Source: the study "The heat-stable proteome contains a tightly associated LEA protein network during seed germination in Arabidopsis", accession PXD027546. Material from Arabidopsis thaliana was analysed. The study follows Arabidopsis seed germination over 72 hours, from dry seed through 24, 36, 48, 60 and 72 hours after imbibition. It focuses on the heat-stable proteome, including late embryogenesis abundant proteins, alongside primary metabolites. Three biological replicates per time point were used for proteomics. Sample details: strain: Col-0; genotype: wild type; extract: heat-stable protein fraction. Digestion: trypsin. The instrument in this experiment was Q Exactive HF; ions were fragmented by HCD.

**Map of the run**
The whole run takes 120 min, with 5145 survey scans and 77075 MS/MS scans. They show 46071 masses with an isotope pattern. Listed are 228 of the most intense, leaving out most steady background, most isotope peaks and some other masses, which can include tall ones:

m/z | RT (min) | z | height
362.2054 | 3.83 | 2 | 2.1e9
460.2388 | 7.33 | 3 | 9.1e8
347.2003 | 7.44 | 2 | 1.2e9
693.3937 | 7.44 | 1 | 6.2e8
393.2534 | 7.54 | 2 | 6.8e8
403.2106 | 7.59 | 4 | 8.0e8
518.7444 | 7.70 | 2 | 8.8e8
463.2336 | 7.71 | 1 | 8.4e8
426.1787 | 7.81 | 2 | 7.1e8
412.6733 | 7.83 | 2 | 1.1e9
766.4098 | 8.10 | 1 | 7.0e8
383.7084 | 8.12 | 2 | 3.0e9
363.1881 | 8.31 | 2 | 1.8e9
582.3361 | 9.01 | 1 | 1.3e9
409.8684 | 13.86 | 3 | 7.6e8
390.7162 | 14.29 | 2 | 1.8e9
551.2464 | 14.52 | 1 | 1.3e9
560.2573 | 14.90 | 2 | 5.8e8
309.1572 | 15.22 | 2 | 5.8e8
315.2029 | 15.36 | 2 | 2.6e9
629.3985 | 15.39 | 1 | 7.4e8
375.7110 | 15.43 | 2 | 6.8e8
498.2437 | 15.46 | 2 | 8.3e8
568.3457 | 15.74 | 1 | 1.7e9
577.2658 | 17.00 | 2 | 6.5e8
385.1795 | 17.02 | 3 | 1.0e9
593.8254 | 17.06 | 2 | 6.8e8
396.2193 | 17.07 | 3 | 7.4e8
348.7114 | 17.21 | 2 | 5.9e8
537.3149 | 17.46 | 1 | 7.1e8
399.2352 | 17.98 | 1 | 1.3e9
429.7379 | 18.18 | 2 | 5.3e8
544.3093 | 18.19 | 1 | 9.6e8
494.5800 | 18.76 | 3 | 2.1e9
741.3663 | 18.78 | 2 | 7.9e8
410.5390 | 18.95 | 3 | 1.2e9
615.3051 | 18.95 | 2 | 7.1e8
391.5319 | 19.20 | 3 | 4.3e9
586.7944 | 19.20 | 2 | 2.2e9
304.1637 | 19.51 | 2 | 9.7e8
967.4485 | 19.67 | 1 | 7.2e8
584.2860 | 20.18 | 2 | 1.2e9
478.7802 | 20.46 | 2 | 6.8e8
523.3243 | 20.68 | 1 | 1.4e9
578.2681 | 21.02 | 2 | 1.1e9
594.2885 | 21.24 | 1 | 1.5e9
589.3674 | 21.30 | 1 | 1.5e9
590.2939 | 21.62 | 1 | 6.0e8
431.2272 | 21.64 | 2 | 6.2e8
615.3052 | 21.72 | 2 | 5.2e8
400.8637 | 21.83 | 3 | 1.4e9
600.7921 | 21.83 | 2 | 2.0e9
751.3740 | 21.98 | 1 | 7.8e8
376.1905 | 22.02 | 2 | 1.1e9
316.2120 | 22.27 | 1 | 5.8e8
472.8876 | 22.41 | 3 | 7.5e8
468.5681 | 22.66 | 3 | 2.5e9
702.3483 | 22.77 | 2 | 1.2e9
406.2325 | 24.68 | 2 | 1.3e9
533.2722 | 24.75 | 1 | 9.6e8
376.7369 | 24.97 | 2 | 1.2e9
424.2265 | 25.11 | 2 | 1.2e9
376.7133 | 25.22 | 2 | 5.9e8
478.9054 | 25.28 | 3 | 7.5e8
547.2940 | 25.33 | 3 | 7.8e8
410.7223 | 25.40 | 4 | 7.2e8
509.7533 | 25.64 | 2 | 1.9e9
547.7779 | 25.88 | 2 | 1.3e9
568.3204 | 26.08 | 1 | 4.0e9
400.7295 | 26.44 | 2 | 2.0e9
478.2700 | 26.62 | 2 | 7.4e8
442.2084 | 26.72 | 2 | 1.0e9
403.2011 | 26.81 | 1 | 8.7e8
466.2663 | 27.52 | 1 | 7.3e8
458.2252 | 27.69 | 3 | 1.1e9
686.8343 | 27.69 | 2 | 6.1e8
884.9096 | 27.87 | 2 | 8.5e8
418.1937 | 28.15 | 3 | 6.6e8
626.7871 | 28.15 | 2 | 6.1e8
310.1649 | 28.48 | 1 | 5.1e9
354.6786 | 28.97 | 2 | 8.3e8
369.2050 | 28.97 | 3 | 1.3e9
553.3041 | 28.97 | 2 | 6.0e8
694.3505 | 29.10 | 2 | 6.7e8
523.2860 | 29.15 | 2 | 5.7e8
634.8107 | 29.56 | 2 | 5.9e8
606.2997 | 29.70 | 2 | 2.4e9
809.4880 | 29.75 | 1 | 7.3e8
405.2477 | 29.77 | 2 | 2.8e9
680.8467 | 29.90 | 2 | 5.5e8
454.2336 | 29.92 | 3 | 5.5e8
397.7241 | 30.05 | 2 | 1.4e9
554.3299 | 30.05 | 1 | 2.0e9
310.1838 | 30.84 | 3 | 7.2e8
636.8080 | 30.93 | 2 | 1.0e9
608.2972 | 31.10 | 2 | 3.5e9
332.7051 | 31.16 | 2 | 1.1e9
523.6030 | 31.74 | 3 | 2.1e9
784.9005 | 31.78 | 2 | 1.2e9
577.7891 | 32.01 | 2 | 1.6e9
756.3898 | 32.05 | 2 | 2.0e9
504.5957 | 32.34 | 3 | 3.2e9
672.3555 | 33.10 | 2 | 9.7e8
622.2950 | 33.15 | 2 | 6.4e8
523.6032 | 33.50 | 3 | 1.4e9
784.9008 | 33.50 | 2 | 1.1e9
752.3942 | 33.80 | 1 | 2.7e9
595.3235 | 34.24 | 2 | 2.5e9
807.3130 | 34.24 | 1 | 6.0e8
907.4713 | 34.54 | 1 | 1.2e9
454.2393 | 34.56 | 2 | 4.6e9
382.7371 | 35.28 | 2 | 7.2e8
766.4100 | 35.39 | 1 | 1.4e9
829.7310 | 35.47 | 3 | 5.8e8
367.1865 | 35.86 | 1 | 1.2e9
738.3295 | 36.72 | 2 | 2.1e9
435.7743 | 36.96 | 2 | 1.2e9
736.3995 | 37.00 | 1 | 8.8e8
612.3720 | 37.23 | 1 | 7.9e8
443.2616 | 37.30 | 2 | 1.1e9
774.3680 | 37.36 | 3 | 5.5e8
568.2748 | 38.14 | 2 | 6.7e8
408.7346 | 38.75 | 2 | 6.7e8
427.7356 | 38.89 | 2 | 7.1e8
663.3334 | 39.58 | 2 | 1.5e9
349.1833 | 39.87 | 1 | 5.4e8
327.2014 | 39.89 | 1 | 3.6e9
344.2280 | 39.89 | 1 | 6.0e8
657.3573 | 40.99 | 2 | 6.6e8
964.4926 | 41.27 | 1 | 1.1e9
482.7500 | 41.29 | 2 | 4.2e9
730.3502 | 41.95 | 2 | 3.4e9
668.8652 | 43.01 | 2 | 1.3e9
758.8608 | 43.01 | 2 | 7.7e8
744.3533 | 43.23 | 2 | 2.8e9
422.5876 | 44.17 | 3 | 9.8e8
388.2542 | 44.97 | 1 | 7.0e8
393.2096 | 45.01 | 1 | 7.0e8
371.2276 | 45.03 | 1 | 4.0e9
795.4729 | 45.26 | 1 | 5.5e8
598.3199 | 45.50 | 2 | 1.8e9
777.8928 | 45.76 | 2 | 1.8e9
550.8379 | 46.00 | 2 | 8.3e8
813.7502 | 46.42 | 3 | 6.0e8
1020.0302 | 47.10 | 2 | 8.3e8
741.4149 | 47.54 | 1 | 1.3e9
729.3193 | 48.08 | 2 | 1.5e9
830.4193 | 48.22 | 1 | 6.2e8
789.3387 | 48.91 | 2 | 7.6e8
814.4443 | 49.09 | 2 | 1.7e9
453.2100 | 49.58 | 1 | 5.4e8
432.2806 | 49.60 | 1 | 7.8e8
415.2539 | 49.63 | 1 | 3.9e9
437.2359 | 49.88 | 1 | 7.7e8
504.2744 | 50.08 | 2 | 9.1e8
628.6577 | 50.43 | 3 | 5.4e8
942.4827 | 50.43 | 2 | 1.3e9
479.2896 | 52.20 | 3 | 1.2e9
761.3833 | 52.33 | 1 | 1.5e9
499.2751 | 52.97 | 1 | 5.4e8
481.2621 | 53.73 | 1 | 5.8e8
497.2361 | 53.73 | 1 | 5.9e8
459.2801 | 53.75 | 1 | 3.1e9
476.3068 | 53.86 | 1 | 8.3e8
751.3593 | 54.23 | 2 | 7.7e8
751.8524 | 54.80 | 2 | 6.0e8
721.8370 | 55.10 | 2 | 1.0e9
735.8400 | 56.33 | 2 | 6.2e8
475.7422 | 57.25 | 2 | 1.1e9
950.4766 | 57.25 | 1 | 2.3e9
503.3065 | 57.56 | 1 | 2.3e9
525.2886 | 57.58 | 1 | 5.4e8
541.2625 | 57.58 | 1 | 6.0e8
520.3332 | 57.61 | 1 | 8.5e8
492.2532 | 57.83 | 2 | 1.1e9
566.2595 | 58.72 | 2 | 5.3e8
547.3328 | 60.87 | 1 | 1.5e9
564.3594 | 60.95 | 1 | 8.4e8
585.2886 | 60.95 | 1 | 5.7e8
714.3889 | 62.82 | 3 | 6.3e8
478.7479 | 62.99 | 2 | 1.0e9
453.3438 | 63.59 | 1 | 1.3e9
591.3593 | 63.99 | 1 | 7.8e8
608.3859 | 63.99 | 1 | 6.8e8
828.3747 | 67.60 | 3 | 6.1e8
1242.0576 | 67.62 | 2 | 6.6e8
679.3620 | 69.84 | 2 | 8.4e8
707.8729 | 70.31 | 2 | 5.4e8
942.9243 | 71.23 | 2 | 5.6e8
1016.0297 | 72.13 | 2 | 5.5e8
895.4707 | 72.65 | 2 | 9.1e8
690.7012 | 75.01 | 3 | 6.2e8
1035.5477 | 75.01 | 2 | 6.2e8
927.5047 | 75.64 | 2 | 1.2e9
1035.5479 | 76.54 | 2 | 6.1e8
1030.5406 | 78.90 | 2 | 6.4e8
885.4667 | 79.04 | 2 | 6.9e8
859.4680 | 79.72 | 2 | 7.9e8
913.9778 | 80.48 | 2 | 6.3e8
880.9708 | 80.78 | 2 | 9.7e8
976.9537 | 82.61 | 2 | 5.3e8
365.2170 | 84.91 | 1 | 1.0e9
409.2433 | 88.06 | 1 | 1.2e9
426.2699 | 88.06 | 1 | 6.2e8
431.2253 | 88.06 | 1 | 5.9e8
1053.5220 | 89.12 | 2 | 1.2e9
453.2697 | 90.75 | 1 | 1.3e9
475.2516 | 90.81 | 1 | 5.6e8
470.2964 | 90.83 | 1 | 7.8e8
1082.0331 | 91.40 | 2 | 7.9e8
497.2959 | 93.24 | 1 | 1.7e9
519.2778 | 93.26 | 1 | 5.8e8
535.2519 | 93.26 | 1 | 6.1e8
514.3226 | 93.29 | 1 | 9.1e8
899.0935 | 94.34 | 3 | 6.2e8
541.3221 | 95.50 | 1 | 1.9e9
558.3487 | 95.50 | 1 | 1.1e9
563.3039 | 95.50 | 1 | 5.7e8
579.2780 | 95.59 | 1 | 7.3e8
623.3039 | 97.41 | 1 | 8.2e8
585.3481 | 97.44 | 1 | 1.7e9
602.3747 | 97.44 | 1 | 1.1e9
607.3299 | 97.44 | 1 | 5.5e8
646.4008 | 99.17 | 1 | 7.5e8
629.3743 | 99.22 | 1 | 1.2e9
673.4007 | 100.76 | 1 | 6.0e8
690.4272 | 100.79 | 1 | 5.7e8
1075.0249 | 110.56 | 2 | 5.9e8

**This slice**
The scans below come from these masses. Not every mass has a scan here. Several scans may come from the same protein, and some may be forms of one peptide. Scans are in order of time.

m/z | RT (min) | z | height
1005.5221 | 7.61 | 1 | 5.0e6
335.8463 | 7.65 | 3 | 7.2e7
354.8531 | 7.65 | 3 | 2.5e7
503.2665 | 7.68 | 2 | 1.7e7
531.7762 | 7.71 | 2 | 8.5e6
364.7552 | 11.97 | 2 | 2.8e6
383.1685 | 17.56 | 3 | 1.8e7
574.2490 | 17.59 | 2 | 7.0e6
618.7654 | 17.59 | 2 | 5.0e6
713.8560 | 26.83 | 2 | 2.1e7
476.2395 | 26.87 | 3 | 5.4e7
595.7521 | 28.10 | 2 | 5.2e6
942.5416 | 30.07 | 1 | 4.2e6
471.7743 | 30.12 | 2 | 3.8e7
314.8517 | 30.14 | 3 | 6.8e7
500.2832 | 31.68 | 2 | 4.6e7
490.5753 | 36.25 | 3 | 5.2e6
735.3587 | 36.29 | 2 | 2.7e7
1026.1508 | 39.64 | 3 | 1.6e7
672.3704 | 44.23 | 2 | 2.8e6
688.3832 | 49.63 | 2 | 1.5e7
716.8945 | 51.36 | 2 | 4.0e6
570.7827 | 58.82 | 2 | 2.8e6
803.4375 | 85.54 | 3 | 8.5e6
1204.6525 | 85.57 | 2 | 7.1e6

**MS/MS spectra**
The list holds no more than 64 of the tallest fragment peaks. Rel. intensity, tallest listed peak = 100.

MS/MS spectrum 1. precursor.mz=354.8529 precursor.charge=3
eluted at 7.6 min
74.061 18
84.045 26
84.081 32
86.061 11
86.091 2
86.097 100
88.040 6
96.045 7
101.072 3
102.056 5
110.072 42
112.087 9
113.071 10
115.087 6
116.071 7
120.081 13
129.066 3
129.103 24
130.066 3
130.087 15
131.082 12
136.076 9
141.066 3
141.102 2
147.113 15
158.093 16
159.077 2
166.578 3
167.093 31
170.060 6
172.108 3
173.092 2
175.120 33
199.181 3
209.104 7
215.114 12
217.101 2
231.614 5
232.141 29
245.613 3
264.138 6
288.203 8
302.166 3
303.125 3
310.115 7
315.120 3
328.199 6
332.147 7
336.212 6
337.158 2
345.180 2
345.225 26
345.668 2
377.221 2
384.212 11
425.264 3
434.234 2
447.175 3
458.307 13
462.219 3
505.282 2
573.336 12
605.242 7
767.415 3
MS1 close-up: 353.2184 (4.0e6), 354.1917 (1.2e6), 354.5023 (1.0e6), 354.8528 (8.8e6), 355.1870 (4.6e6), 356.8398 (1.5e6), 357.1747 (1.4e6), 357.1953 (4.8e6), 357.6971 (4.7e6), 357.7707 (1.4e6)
Peak annotations: 86.097 is immonium L/I; 110.072 is immonium H; 175.120 is y(1); 232.141 is y(2); 345.225 is y(3); 74.061 is immonium T; 158.093 is y(1)-NH3; 458.307 is y(4); 215.114 is y(2)-NH3; 131.082 is a(2); 573.336 is y(5); 384.212 is y(6)++; 112.087 is immonium R-NH3; 332.147 is int(HH[Carbamidomethyl]); 310.115 is int(H[Carbamidomethyl]D); 605.242 is b(5); 328.199 is y(3)-NH3; 88.040 is immonium D; 303.125 is b(5)++; 447.175 is int(HH[Carbamidomethyl]D); 141.066 is b(2)-H2O; 767.415 is y(6); 245.613 is b(4)++; 159.077 is b(2)
Putative peptide: GTHH[Carbamidomethyl]DIIGR
Match confidence: moderate, 75%
Alternative assignments: -
Source protein: Oleosin 18.5 kDa (At4g25140, P29525), if the peptide is right

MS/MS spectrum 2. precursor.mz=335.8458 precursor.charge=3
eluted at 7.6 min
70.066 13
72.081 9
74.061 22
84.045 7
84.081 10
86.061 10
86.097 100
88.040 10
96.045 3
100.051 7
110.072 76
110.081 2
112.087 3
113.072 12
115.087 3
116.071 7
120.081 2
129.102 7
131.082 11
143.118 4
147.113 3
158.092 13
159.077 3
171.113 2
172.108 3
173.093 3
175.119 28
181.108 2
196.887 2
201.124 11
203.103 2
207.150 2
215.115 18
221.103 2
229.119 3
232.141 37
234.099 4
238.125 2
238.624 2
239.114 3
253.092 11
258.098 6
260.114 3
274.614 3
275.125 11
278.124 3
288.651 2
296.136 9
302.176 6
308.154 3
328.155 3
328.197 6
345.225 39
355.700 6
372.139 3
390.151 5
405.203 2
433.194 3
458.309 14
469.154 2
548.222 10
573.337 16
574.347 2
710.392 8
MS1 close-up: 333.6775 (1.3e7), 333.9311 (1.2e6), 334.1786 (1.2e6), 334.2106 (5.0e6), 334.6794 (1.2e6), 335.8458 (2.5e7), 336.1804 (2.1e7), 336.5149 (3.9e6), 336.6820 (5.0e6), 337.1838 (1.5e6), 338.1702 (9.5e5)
Peak annotations: 86.097 is immonium L/I; 110.072 is immonium H; 345.225 is y(3); 232.141 is y(2); 175.119 is y(1); 74.061 is immonium T; 215.115 is y(2)-NH3; 573.337 is y(5); 458.309 is y(4); 158.092 is y(1)-NH3; 275.125 is int(HH); 253.092 is int(HD); 201.124 is int(DI-CO); 131.082 is a(2); 88.040 is immonium D; 548.222 is b(5); 296.136 is b(3); 710.392 is y(6); 328.197 is y(3)-NH3; 355.700 is y(6)++; 390.151 is int(HHD); 143.118 is int(IG-CO); 274.614 is b(5)++; 112.087 is immonium R-NH3; 239.114 is int(TH); 229.119 is int(DI); 159.077 is b(2); 433.194 is b(4); 278.124 is b(3)-H2O; 405.203 is a(4); 171.113 is int(IG); 221.103 is int(TH-H2O)
Putative peptide: GTHHDIIGR
Match confidence: very strong, 99%
Alternative assignments: -
Source protein: Oleosin 18.5 kDa (At4g25140, P29525)

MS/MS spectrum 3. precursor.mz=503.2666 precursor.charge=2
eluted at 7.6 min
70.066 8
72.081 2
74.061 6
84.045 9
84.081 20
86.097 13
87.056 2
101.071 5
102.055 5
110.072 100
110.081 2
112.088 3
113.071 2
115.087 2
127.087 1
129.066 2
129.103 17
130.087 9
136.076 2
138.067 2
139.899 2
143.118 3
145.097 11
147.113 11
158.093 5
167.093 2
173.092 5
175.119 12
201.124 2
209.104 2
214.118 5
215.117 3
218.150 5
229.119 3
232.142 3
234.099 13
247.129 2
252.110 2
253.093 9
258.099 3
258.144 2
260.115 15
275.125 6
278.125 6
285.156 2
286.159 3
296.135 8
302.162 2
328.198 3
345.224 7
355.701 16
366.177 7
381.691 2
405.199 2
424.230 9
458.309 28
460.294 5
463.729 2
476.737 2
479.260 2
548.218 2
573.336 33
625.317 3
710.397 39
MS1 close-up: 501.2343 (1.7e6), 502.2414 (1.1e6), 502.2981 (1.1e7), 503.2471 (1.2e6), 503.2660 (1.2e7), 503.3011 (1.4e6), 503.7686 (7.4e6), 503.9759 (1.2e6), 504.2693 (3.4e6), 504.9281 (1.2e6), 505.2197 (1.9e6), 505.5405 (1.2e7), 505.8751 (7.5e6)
The same neutral mass as scan 2, in a different charge state and at about the same time. The peaks in common include scan 2's b(5), y(1), y(2), y(3), y(4), y(5), y(6) and y(6)++.
Peak annotations: 110.072 is immonium H; 710.397 is y(6); 573.336 is y(5); 458.309 is y(4); 355.701 is y(6)++; 86.097 is immonium L/I; 175.119 is y(1); 253.093 is int(HD); 424.230 is y(7)++; 296.135 is b(3); 366.177 is int(HDI); 345.224 is y(3); 74.061 is immonium T; 278.125 is b(3)-H2O; 275.125 is int(HH); 158.093 is y(1)-NH3; 215.117 is y(2)-NH3; 328.198 is y(3)-NH3; 112.088 is immonium R-NH3; 229.119 is int(DI); 232.142 is y(2); 548.218 is b(5); 201.124 is int(DI-CO); 247.129 is int(HH-CO); 479.260 is int(HDII)
Putative peptide: GTHHDIIGR
Match confidence: very strong, 99%
Alternative assignments: -
Source protein: Oleosin 18.5 kDa (At4g25140, P29525)

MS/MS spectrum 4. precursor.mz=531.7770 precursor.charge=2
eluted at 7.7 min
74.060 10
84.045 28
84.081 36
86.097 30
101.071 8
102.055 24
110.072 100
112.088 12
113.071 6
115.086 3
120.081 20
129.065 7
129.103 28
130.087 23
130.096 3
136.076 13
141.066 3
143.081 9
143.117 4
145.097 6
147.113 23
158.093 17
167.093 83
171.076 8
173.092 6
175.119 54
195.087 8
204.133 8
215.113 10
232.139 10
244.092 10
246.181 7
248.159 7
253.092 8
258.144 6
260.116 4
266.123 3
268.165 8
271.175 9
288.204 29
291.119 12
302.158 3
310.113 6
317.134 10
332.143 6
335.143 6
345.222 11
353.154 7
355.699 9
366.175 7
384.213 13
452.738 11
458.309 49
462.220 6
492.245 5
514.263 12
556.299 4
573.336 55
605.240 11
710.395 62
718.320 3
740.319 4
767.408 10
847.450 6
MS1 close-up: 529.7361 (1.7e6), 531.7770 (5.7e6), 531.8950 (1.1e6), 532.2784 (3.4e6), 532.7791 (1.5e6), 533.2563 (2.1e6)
Relative to scan 3, this peptide measures about 57.02 Da heavier. The peaks in common include that scan's y(1), y(2), y(3), y(4), y(5), y(6) and y(6)++. Shifted by that mass, divided by the ion's charge: that scan's b(3) to 353.154, b(5) to 605.240, y(7)++ to 452.738.
Peak annotations: 110.072 is immonium H; 710.395 is y(6); 573.336 is y(5); 175.119 is y(1); 458.309 is y(4); 86.097 is immonium L/I; 158.093 is y(1)-NH3; 112.088 is immonium R-NH3; 452.738 is y(7)++; 345.222 is y(3); 605.240 is b(5); 232.139 is y(2); 215.113 is y(2)-NH3; 74.060 is immonium T; 355.699 is y(6)++; 253.092 is int(HD); 366.175 is int(HDI); 353.154 is b(3); 332.143 is int(H[Carbamidomethyl]H); 335.143 is b(3)-H2O; 556.299 is y(5)-NH3; 718.320 is b(6); 141.066 is b(2)-H2O
Putative peptide: GTH[Carbamidomethyl]HDIIGR
Match confidence: weak, 50%
Alternative assignments: [Carbamidomethyl]-GTHHDIIGR (very weak, 20%)
The site of the modification is ambiguous.
Source protein: Oleosin 18.5 kDa (At4g25140, P29525), if the peptide is right

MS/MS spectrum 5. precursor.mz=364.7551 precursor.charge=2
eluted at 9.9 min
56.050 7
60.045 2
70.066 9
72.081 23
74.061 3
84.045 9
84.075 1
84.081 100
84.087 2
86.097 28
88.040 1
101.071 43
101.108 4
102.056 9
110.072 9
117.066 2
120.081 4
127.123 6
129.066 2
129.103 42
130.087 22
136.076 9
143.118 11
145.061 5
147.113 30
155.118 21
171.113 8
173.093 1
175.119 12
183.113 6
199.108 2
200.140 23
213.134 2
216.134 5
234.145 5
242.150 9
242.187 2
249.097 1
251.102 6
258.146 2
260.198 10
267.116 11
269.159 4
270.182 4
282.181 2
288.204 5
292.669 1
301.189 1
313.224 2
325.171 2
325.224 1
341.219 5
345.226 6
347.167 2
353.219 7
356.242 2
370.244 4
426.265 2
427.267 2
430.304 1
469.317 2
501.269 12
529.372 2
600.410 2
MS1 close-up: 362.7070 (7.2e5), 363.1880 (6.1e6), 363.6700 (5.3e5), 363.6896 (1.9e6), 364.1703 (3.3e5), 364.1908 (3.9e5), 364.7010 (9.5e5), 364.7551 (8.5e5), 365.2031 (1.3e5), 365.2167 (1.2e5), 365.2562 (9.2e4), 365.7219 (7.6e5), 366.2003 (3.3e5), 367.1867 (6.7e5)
Peak annotations: 84.081 is immonium K-NH3; 129.103 is y(1)-H2O; 147.113 is y(1); 86.097 is immonium L/I; 72.081 is immonium V; 200.140 is b(2); 130.087 is y(1)-NH3; 260.198 is y(2); 242.150 is int(AVA); 353.219 is b(4)-NH3; 183.113 is b(2)-NH3; 341.219 is int(AVAV); 370.244 is b(4); 270.182 is int(VAV); 101.108 is a(1); 282.181 is b(3)-NH3; 529.372 is y(5); 469.317 is b(5); 600.410 is y(6); 242.187 is y(2)-H2O; 356.242 is parent-NH3++; 430.304 is y(4)
Putative peptide: KAVAVLK
Match confidence: very strong, 99%
Alternative assignments: -
Source protein: Superoxide dismutase [Cu-Zn] 2, chloroplastic (CSD2, O78310) (or a close relative)

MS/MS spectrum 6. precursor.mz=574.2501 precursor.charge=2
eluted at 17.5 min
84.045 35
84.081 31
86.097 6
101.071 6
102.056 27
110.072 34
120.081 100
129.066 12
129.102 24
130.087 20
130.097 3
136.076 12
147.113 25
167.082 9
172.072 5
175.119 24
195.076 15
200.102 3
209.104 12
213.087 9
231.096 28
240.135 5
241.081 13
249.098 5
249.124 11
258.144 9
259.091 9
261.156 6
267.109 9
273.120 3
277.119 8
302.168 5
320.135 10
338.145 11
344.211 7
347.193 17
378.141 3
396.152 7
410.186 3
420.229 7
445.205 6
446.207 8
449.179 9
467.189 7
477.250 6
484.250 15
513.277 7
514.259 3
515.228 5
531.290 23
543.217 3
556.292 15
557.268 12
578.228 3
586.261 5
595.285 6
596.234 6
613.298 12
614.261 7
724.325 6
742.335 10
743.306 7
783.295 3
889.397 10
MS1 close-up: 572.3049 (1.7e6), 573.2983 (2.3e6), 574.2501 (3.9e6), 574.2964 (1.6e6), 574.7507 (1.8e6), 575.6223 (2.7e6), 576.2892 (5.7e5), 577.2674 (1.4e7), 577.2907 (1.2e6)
Peak annotations: 120.081 is immonium F; 84.045 is immonium E-H2O; 110.072 is immonium H; 84.081 is immonium K-NH3; 231.096 is a(2); 102.056 is a(1); 147.113 is y(1); 129.102 is y(1)-H2O; 130.087 is y(1)-NH3; 347.193 is y(3); 484.250 is y(4); 241.081 is b(2)-H2O; 209.104 is int(HA); 613.298 is y(5); 249.124 is int(EF-CO); 338.145 is int(EHA); 742.335 is y(6); 320.135 is int(EHA-H2O); 889.397 is y(7); 259.091 is b(2); 267.109 is int(EH); 258.144 is y(2)-H2O; 277.119 is int(EF); 467.189 is int(EEHA); 396.152 is int(EEH); 445.205 is y(7)++; 724.325 is y(6)-H2O; 595.285 is y(5)-H2O; 249.098 is int(EH-H2O); 783.295 is b(6)-H2O; 543.217 is int(FEEH); 378.141 is int(EEH-H2O)
Putative peptide: EEFEEHAEK
Match confidence: very strong, 99%
Alternative assignments: -
Source protein: Acyl-CoA-binding domain-containing protein 6 (ACBP6, P57752)

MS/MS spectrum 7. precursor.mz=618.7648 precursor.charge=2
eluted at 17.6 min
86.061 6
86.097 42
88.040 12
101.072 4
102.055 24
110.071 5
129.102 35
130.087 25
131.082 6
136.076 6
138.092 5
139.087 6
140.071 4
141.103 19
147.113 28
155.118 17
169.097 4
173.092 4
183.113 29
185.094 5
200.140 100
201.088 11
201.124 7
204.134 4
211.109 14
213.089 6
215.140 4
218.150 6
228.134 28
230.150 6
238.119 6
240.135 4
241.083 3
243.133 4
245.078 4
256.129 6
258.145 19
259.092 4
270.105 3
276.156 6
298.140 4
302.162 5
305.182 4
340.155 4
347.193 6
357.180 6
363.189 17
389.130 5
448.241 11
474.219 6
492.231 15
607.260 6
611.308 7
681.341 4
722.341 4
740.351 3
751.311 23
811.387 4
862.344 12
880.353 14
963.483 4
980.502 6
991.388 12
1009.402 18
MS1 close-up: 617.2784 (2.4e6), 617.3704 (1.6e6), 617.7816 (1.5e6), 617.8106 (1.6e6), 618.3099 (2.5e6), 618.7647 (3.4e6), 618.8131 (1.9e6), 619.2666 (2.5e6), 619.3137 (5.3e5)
Peak annotations: 200.140 is a(2); 86.097 is immonium L/I; 129.102 is y(1)-H2O; 147.113 is y(1); 228.134 is b(2); 130.087 is y(1)-NH3; 102.055 is immonium E; 751.311 is y(7); 258.145 is y(2)-H2O; 1009.402 is y(9); 363.189 is y(3); 492.231 is y(4); 211.109 is b(2)-NH3; 880.353 is y(8); 862.344 is y(8)-H2O; 991.388 is y(9)-H2O; 88.040 is immonium D; 357.180 is b(3); 276.156 is y(2); 607.260 is y(5); 474.219 is y(4)-H2O; 389.130 is int(EGSD); 243.133 is int(LE); 340.155 is b(3)-NH3; 215.140 is int(LE-CO); 245.078 is int(DE); 259.092 is int(EE); 241.083 is int(EE-H2O)
Putative peptide: NLEEGSDESEK
Match confidence: very strong, 99%
Alternative assignments: -
Source protein: High mobility group B protein 1 (HMGB1, O49595)

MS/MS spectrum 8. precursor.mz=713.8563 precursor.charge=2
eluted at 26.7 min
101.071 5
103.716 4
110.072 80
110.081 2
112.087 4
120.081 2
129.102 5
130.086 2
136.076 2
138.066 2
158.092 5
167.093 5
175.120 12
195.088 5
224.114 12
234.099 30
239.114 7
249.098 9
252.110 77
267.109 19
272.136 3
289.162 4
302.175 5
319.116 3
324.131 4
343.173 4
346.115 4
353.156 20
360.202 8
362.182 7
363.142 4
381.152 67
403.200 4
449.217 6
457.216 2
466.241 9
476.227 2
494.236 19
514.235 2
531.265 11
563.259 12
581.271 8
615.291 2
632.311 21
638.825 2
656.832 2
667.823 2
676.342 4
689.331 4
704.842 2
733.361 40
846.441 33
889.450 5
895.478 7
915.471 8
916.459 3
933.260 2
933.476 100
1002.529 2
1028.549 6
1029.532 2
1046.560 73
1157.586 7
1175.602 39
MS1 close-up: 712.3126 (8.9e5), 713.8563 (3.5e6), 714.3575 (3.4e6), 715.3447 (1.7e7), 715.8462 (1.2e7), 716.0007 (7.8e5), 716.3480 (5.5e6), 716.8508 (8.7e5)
Peak annotations: 933.476 is y(10); 110.072 is immonium H; 252.110 is b(3); 1046.560 is y(11); 381.152 is b(4); 733.361 is y(8); 1175.602 is y(12); 846.441 is y(9); 234.099 is b(3)-H2O; 632.311 is y(7); 353.156 is a(4); 494.236 is b(5); 267.109 is int(HE); 175.120 is y(1); 563.259 is b(6)-H2O; 224.114 is a(3); 531.265 is y(6); 466.241 is a(5); 249.098 is int(HE-H2O); 915.471 is y(10)-H2O; 581.271 is b(6); 360.202 is y(4); 239.114 is int(HE-CO); 1157.586 is y(12)-H2O; 1028.549 is y(11)-H2O; 158.092 is y(1)-NH3; 195.088 is int(GH); 167.093 is int(GH-CO); 112.087 is immonium R-NH3; 343.173 is y(4)-NH3; 324.131 is int(GHE); 363.142 is b(4)-H2O; 289.162 is y(3); 676.342 is b(7)-H2O; 272.136 is y(3)-NH3; 916.459 is y(10)-NH3; 457.216 is y(5)-NH3; 656.832 is y(13)++; 514.235 is y(6)-NH3; 1029.532 is y(11)-NH3; 615.291 is y(7)-NH3; 476.227 is b(5)-H2O
Putative peptide: GGHELSLTTGNAGGR
Match confidence: very strong, 99%
Alternative assignments: -
Source protein: Superoxide dismutase [Cu-Zn] 2, chloroplastic (CSD2, O78310)

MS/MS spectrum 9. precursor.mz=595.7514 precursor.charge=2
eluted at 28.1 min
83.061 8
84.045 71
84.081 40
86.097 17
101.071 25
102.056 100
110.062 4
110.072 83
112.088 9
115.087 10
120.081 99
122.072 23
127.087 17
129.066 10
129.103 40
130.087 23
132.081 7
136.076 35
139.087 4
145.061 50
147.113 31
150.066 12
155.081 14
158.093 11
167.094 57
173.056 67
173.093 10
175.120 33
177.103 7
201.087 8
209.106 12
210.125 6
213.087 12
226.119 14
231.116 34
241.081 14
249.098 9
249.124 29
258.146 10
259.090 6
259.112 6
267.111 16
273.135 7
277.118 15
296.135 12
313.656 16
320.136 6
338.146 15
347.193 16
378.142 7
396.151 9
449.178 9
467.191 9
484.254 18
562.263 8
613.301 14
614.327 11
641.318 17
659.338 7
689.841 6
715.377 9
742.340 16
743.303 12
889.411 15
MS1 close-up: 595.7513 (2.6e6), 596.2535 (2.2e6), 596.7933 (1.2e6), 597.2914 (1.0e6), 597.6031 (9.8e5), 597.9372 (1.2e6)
Against scan 6, the neutral mass is about 43.00 Da heavier. Shared peaks include that scan's y(1), y(3), y(4), y(5), y(6) and y(7).
Peak annotations: 102.056 is immonium E; 120.081 is immonium F; 110.072 is immonium H; 84.045 is immonium E-H2O; 173.056 is b(1); 145.061 is a(1); 129.103 is y(1)-H2O; 84.081 is immonium K-NH3; 147.113 is y(1); 130.087 is y(1)-NH3; 484.254 is y(4); 347.193 is y(3); 742.340 is y(6); 889.411 is y(7); 338.146 is int(EHA); 613.301 is y(5); 258.146 is y(2)-H2O; 467.191 is int(EEHA); 396.151 is int(EEH); 449.178 is b(7)-H2O++; 378.142 is int(EEH-H2O); 320.136 is int(EHA-H2O)
Putative peptide: [Carbamyl]-EEFEEHAEK
Match confidence: strong, 85%
Alternative assignments: -
Source protein: Acyl-CoA-binding domain-containing protein 6 (ACBP6, P57752)

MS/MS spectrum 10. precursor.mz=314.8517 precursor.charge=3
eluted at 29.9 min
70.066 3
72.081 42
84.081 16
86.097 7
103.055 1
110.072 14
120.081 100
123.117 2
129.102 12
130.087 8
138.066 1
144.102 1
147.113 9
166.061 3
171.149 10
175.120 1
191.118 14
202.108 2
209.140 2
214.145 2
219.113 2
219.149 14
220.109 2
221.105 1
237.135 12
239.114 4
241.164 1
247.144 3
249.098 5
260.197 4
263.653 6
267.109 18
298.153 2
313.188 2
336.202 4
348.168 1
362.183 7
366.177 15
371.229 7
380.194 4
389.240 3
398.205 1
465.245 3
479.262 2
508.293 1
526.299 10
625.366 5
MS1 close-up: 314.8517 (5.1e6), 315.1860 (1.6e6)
Peak annotations: 120.081 is immonium F; 72.081 is immonium V; 267.109 is int(HE); 84.081 is immonium K-NH3; 366.177 is int(VHE); 219.149 is int(FV-CO); 110.072 is immonium H; 191.118 is a(2); 237.135 is int(VH); 129.102 is y(1)-H2O; 526.299 is y(4); 147.113 is y(1); 130.087 is y(1)-NH3; 362.183 is int(HEL-H2O); 371.229 is y(3)-H2O; 86.097 is immonium L/I; 263.653 is y(4)++; 625.366 is y(5); 249.098 is int(HE-H2O); 260.197 is y(2); 336.202 is int(VVH); 239.114 is int(HE-CO); 380.194 is int(HEL); 389.240 is y(3); 247.144 is int(FV); 465.245 is int(VVHE); 313.188 is y(5)++; 479.262 is int(VHEL); 209.140 is int(VH-CO); 219.113 is b(2); 348.168 is int(VHE-H2O); 508.293 is y(4)-H2O
Putative peptide: AFVVHELK
Match confidence: very strong, 99%
Alternative assignments: -
Source protein: Superoxide dismutase [Cu-Zn] 2, chloroplastic (CSD2, O78310)

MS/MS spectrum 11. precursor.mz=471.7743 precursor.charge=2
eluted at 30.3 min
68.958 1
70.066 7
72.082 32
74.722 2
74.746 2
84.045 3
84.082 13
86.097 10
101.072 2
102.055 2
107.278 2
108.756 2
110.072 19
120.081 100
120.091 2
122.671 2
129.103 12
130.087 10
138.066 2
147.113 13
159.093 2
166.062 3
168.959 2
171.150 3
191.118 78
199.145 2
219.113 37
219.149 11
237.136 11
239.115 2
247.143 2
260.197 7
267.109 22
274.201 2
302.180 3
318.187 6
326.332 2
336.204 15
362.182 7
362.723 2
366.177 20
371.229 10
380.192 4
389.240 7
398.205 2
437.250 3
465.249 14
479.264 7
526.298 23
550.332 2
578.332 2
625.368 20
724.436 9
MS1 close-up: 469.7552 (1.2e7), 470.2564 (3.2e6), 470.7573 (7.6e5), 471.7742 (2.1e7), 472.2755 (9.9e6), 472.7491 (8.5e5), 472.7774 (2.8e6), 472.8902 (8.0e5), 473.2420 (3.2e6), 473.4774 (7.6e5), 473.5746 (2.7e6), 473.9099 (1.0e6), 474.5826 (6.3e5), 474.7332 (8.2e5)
The same neutral mass as scan 10, at another charge and at about the same time. The peaks in common include that scan's b(2), y(1), y(2), y(3), y(4) and y(5).
Peak annotations: 120.081 is immonium F; 191.118 is a(2); 219.113 is b(2); 72.082 is immonium V; 526.298 is y(4); 267.109 is int(HE); 625.368 is y(5); 366.177 is int(VHE); 110.072 is immonium H; 336.204 is int(VVH); 465.249 is int(VVHE); 147.113 is y(1); 84.082 is immonium K-NH3; 129.103 is y(1)-H2O; 219.149 is int(FV-CO); 237.136 is int(VH); 371.229 is y(3)-H2O; 86.097 is immonium L/I; 130.087 is y(1)-NH3; 724.436 is y(6); 362.182 is int(HEL-H2O); 260.197 is y(2); 389.240 is y(3); 479.264 is int(VHEL); 380.192 is int(HEL); 84.045 is immonium E-H2O; 171.150 is int(VV-CO); 239.115 is int(HE-CO); 247.143 is int(FV); 362.723 is y(6)++; 199.145 is int(VV); 102.055 is immonium E
Putative peptide: AFVVHELK
Match confidence: very strong, 99%
Alternative assignments: -
Source protein: Superoxide dismutase [Cu-Zn] 2, chloroplastic (CSD2, O78310)

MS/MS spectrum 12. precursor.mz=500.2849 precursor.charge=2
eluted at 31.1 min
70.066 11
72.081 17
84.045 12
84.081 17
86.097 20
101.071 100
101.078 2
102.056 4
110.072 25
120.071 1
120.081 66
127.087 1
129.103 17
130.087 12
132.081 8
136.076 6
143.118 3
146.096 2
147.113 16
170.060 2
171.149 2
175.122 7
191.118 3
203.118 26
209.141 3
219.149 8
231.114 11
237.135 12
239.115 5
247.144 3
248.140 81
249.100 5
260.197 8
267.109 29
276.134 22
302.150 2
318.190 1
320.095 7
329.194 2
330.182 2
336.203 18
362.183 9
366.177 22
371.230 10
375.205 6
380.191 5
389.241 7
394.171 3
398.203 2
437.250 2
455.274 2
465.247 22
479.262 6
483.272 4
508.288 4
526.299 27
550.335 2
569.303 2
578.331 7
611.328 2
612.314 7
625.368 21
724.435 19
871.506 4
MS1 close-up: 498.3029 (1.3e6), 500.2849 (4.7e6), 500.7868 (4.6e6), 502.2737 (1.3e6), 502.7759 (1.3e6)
Relative to scan 11, this peptide measures about 57.02 Da heavier. Recurring here: that scan's y(1), y(2), y(3), y(4), y(5) and y(6). Shifted by that mass: scan 11's b(2) to 276.134.
Peak annotations: 101.071 is a(1); 248.140 is a(2); 120.081 is immonium F; 267.109 is int(HE); 526.299 is y(4); 110.072 is immonium H; 366.177 is int(VHE); 276.134 is b(2); 465.247 is int(VVHE); 625.368 is y(5); 86.097 is immonium L/I; 724.435 is y(6); 336.203 is int(VVH); 72.081 is immonium V; 129.103 is y(1)-H2O; 84.081 is immonium K-NH3; 147.113 is y(1); 84.045 is immonium E-H2O; 237.135 is int(VH); 130.087 is y(1)-NH3; 371.230 is y(3)-H2O; 362.183 is int(HEL-H2O); 219.149 is int(FV-CO); 260.197 is y(2); 389.241 is y(3); 479.262 is int(VHEL); 375.205 is b(3); 380.191 is int(HEL); 239.115 is int(HE-CO); 249.100 is int(HE-H2O); 871.506 is y(7); 102.056 is immonium E; 483.272 is int(FVVH); 508.288 is y(4)-H2O; 247.144 is int(FV); 209.141 is int(VH-CO); 611.328 is b(5)
Putative peptide: [Carbamidomethyl]-AFVVHELK
Match confidence: strong, 85%
Alternative assignments: -
Source protein: Superoxide dismutase [Cu-Zn] 2, chloroplastic (CSD2, O78310)

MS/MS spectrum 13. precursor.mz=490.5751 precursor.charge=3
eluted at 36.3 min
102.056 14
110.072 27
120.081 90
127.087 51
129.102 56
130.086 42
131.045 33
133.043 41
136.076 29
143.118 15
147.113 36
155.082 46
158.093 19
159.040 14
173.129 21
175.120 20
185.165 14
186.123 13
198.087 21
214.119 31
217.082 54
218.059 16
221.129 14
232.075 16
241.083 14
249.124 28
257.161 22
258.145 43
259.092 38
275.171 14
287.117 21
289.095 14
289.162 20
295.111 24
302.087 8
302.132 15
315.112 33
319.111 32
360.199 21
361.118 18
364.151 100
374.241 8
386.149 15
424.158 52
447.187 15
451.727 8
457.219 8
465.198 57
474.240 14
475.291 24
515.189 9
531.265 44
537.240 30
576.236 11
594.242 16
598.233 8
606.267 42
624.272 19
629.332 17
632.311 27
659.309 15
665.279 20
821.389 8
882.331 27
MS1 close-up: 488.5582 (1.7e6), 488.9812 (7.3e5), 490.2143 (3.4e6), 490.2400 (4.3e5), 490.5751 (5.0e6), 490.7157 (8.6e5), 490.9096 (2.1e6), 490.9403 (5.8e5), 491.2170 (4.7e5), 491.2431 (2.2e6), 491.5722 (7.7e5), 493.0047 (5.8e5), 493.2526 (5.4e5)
Against scan 8, this peptide measures about 43.01 Da heavier. Shared peaks include that scan's y(1), y(3), y(4), y(6) and y(7). Moved by the same mass: scan 8's b(3) to 295.111, b(4) to 424.158, b(5) to 537.240, b(6) to 624.272.
Peak annotations: 424.158 is b(4); 531.265 is y(6); 606.267 is b(6)-H2O; 537.240 is b(5); 632.311 is y(7); 110.072 is immonium H; 295.111 is b(3); 360.199 is y(4); 175.120 is y(1); 289.162 is y(3); 624.272 is b(6); 158.093 is y(1)-NH3; 102.056 is immonium E; 474.240 is y(5); 457.219 is y(5)-NH3
Putative peptide: [Carbamyl]-GGHELSLTTGNAGGR
Match confidence: strong, 85%
Alternative assignments: -
Source protein: Superoxide dismutase [Cu-Zn] 2, chloroplastic (CSD2, O78310)

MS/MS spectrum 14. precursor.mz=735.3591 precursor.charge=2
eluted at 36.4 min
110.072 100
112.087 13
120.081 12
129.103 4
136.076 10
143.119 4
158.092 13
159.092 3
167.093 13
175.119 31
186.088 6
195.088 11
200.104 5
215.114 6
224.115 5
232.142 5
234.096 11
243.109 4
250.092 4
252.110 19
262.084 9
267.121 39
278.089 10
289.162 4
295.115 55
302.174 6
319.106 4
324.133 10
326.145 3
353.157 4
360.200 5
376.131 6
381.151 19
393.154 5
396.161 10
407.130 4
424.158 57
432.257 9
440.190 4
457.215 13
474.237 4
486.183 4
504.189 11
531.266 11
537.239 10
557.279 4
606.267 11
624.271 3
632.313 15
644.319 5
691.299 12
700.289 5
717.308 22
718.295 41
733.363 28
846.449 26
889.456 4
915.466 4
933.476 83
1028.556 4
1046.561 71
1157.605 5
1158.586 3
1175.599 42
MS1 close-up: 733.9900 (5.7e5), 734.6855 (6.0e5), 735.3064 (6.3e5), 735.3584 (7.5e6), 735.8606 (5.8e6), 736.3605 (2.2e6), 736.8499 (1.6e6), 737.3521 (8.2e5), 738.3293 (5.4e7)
Same neutral mass as scan 13, in a different charge state and at about the same time. Recurring here: that scan's b(5), b(6), y(1), y(3), y(4), y(5), y(6) and y(7).
Peak annotations: 110.072 is immonium H; 933.476 is y(10); 1046.561 is y(11); 424.158 is b(4); 295.115 is b(3); 1175.599 is y(12); 267.121 is a(3); 175.119 is y(1); 733.363 is y(8); 846.449 is y(9); 632.313 is y(7); 167.093 is int(GH-CO); 457.215 is y(5)-NH3; 158.092 is y(1)-NH3; 112.087 is immonium R-NH3; 195.088 is int(GH); 606.267 is b(6)-H2O; 531.266 is y(6); 396.161 is a(4); 537.239 is b(5); 324.133 is int(GHE); 302.174 is int(SLT); 215.114 is y(2)-NH3; 186.088 is int(NA); 1157.605 is y(12)-H2O; 360.200 is y(4); 232.142 is y(2); 243.109 is int(GNA); 915.466 is y(10)-H2O; 289.162 is y(3); 474.237 is y(5); 1028.556 is y(11)-H2O; 1158.586 is y(12)-NH3; 624.271 is b(6)
Putative peptide: [Carbamyl]-GGHELSLTTGNAGGR
Match confidence: strong, 90%
Alternative assignments: -
Source protein: Superoxide dismutase [Cu-Zn] 2, chloroplastic (CSD2, O78310)

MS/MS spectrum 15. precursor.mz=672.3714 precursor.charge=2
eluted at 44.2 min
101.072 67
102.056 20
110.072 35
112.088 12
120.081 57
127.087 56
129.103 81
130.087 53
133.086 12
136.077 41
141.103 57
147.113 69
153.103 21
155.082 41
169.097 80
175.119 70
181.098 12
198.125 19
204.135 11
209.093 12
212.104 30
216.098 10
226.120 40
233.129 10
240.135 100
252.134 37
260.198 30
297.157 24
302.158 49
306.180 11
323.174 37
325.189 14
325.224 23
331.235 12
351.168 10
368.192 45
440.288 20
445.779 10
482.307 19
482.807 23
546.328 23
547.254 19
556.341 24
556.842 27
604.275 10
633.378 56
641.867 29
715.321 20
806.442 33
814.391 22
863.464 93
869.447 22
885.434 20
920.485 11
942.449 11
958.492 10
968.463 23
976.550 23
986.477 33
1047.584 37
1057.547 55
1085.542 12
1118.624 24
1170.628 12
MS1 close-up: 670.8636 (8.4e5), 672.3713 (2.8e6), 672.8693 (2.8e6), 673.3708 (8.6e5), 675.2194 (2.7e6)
Peak annotations: 240.135 is int(PAA); 863.464 is y(8); 129.103 is y(1)-H2O; 147.113 is y(1); 101.072 is a(1); 130.087 is y(1)-NH3; 368.192 is b(4); 136.077 is immonium Y; 226.120 is b(2); 1047.584 is y(10); 806.442 is y(7); 260.198 is y(2); 1118.624 is y(11); 297.157 is b(3); 976.550 is y(9); 546.328 is y(5); 198.125 is a(2); 547.254 is int(PYSQA); 331.235 is y(3)
Putative peptide: [Carbamidomethyl]-APAALGPYSQAIK
Match confidence: weak, 60%
Alternative assignments: -
Source protein: Reactive Intermediate Deaminase A, chloroplastic (RIDA, Q94JQ4), if the peptide is right

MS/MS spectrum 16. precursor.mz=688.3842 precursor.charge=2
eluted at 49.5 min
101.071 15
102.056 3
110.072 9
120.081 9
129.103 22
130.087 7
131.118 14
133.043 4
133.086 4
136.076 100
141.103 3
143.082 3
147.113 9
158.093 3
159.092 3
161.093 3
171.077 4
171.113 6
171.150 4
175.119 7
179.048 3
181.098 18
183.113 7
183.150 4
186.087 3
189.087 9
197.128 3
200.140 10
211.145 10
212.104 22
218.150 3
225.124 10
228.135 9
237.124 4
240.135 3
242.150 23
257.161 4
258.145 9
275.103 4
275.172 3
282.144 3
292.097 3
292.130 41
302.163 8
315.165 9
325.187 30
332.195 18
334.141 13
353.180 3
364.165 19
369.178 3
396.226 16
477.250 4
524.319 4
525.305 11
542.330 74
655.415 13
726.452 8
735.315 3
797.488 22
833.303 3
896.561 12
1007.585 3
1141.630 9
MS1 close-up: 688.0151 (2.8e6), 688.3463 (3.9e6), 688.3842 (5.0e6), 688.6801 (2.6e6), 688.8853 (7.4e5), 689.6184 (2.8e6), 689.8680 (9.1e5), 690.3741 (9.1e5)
Peak annotations: 136.076 is immonium Y; 542.330 is y(5); 292.130 is int(YQ); 325.187 is int(PLN); 242.150 is int(VAA); 129.103 is y(1)-H2O; 797.488 is y(8); 332.195 is y(3); 396.226 is int(PLNA); 101.071 is immonium Q; 334.141 is b(3)-H2O; 655.415 is y(6); 896.561 is y(9); 525.305 is y(5)-NH3; 211.145 is int(LP); 200.140 is y(2)-H2O; 147.113 is y(1); 228.135 is int(QV); 189.087 is b(2); 315.165 is y(3)-NH3; 726.452 is y(7); 130.087 is y(1)-NH3; 171.113 is int(VA); 171.077 is b(2)-H2O; 183.150 is int(LP-CO); 186.087 is int(NA); 143.082 is int(AA); 1007.585 is y(10)-NH3; 161.093 is a(2); 218.150 is y(2); 158.093 is int(NA-CO)
Putative peptide: STYQVAALPLNAK
Match confidence: very strong, 99%
Alternative assignments: -
Source protein: Reactive Intermediate Deaminase A, chloroplastic (RIDA, Q94JQ4)

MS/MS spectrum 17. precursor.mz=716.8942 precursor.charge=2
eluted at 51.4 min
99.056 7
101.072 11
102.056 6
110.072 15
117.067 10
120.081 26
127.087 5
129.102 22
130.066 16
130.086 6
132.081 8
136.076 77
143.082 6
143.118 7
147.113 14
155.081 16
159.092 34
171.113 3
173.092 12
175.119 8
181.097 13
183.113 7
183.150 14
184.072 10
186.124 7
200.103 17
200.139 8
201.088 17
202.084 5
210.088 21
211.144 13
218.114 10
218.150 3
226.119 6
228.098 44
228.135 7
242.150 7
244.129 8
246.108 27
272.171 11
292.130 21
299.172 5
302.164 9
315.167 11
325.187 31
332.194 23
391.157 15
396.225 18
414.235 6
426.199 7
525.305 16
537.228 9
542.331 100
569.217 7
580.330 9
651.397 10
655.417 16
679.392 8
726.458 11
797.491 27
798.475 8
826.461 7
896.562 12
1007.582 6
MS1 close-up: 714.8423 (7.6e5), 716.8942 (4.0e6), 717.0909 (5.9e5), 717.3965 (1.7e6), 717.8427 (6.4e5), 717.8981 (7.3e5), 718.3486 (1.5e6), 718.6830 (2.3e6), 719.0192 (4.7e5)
Compared with scan 16, the neutral mass is about 57.02 Da heavier. Recurring here: that scan's y(1), y(2), y(3), y(5), y(6), y(7), y(8) and y(9). Shifted by that mass: that scan's b(2) to 246.108.
Peak annotations: 542.331 is y(5); 136.076 is immonium Y; 228.098 is b(2)-H2O; 325.187 is int(PLN); 246.108 is b(2); 797.491 is y(8); 332.194 is y(3); 129.102 is y(1)-H2O; 292.130 is int(YQ); 396.225 is int(PLNA); 655.417 is y(6); 525.305 is y(5)-NH3; 391.157 is b(3)-H2O; 147.113 is y(1); 183.150 is int(LP-CO); 211.144 is int(LP); 896.562 is y(9); 101.072 is immonium Q; 726.458 is y(7); 315.167 is y(3)-NH3; 117.067 is a(1); 218.114 is a(2); 537.228 is b(4); 200.139 is y(2)-H2O; 242.150 is int(VAA); 228.135 is int(QV); 143.118 is int(VA-CO); 130.086 is y(1)-NH3; 1007.582 is y(10)-NH3; 143.082 is int(AA); 299.172 is int(QVA); 171.113 is int(VA); 218.150 is y(2)
Putative peptide: [Carbamidomethyl]-STYQVAALPLNAK
Match confidence: moderate, 75%
Alternative assignments: -
Source protein: Reactive Intermediate Deaminase A, chloroplastic (RIDA, Q94JQ4), if the peptide is right

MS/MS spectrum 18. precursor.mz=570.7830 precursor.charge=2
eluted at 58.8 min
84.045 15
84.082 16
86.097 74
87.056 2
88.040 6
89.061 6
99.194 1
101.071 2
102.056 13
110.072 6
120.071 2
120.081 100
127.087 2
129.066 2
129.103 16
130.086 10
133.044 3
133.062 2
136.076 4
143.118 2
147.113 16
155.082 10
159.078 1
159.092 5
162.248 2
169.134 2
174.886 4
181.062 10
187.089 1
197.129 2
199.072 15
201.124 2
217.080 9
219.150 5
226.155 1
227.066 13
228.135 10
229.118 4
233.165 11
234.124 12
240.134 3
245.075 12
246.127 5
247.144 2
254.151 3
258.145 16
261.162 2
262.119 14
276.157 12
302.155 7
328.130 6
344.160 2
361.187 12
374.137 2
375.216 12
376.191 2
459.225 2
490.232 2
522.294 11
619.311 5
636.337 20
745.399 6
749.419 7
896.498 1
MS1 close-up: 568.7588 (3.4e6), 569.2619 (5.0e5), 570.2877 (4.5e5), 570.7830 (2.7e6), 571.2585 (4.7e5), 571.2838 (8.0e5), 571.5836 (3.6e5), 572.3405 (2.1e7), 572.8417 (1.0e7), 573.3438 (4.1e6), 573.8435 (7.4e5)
Peak annotations: 120.081 is immonium F; 86.097 is immonium L/I; 636.337 is y(5); 258.145 is y(2)-H2O; 84.082 is immonium K-NH3; 147.113 is y(1); 129.103 is y(1)-H2O; 84.045 is immonium E-H2O; 262.119 is int(NF); 102.056 is a(1); 227.066 is b(2)-H2O; 375.216 is y(6)++; 361.187 is int(NFV); 234.124 is int(NF-CO); 245.075 is b(2); 276.157 is y(2); 233.165 is int(FI-CO); 522.294 is y(4); 228.135 is int(IN); 130.086 is y(1)-NH3; 217.080 is a(2); 749.419 is y(6); 88.040 is immonium D; 619.311 is y(5)-NH3; 219.150 is int(FV-CO); 229.118 is int(VE); 201.124 is int(VE-CO); 490.232 is int(DFIN); 87.056 is immonium N; 261.162 is int(FI); 247.144 is int(FV); 374.137 is b(3)-H2O; 376.191 is int(DFI); 896.498 is y(7)
Putative peptide: EDFINFVEK
Match confidence: strong, 95%
Alternative assignments: -
Source protein: Protein disulfide isomerase-like 1-2 (PDIL1-2, Q9SRG3)

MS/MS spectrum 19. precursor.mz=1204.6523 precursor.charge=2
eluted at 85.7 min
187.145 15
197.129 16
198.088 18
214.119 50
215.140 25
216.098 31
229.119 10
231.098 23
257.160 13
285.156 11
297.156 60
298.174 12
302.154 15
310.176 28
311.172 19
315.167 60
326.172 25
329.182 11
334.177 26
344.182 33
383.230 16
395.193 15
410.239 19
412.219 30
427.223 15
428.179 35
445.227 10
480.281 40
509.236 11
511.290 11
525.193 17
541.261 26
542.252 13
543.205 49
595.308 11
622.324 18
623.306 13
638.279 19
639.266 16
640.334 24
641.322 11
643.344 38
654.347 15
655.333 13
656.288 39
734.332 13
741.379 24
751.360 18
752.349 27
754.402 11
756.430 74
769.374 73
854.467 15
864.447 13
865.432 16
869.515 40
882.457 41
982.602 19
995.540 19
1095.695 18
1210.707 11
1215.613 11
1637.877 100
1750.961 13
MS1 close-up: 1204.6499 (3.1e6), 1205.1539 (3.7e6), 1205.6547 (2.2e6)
Peak annotations: 1637.877 is y(14); 756.430 is y(6); 297.156 is b(3)-H2O; 315.167 is b(3); 214.119 is b(2); 543.205 is int(PSNED); 480.281 is y(4); 869.515 is y(7); 656.288 is int(PSNEDL); 643.344 is y(5); 428.179 is int(PSNE); 344.182 is int(LTE); 412.219 is int(LPSN); 310.176 is y(2); 334.177 is int(LYG); 326.172 is int(LTE-H2O); 640.334 is b(6)-H2O; 410.239 is b(4)-H2O; 982.602 is y(8); 311.172 is int(NTL-H2O); 1750.961 is y(15); 298.174 is int(LPS); 329.182 is int(NTL); 754.402 is b(7)-NH3; 1210.707 is y(10); 511.290 is b(5)-H2O; 445.227 is int(TLTE)
Putative peptide: VNTLTELPSNEDLLILYGLYK
Match confidence: very strong, 99%
Alternative assignments: -
Source protein: Acyl-CoA-binding domain-containing protein 6 (ACBP6, P57752)

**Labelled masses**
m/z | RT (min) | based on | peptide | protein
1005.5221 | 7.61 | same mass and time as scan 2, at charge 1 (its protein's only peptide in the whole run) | GTHHDIIGR | At4g25140 (rests on one peptide)
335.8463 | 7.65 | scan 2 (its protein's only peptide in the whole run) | GTHHDIIGR | At4g25140 (rests on one peptide)
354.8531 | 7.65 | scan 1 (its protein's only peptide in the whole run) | GTHH[Carbamidomethyl]DIIGR (uncertain) | At4g25140, if the peptide is right (rests on one peptide)
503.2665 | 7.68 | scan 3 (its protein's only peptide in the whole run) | GTHHDIIGR | At4g25140 (rests on one peptide)
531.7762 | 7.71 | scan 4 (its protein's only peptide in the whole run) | GTH[Carbamidomethyl]HDIIGR (uncertain) | At4g25140, if the peptide is right (rests on one peptide)
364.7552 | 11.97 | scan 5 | KAVAVLK | CSD2 (or a close relative)
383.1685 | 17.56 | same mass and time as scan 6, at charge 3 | EEFEEHAEK | ACBP6
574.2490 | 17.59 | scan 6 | EEFEEHAEK | ACBP6
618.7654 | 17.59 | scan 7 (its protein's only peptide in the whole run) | NLEEGSDESEK | HMGB1 (rests on one peptide)
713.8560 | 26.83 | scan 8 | GGHELSLTTGNAGGR | CSD2
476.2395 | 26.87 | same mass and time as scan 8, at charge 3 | GGHELSLTTGNAGGR | CSD2
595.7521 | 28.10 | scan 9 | [Carbamyl]-EEFEEHAEK | ACBP6
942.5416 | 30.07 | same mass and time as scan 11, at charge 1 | AFVVHELK | CSD2
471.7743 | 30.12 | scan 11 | AFVVHELK | CSD2
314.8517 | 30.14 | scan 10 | AFVVHELK | CSD2
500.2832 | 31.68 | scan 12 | [Carbamidomethyl]-AFVVHELK | CSD2
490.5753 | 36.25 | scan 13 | [Carbamyl]-GGHELSLTTGNAGGR | CSD2
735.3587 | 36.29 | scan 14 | [Carbamyl]-GGHELSLTTGNAGGR | CSD2
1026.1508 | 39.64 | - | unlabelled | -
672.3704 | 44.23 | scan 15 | [Carbamidomethyl]-APAALGPYSQAIK (uncertain) | RIDA, if the peptide is right
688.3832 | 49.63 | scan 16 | STYQVAALPLNAK | RIDA
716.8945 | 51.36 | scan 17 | [Carbamidomethyl]-STYQVAALPLNAK (uncertain) | RIDA, if the peptide is right
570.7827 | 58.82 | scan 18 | EDFINFVEK | PDIL1-2
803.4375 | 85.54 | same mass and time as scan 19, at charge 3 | VNTLTELPSNEDLLILYGLYK | ACBP6
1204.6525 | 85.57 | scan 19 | VNTLTELPSNEDLLILYGLYK | ACBP6

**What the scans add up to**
- Scans 5, 8, 10, 11, 12, 13 and 14: 3 peptides of Superoxide dismutase [Cu-Zn] 2, chloroplastic (CSD2, O78310). These scans cover residues 66-72, 178-185 and 191-205 of its 216 residues. 1 of the peptides could also come from a close relative.
- Scans 6, 9 and 19: 2 peptides of Acyl-CoA-binding domain-containing protein 6 (ACBP6, P57752). These scans cover residues 5-34 of its 92 residues.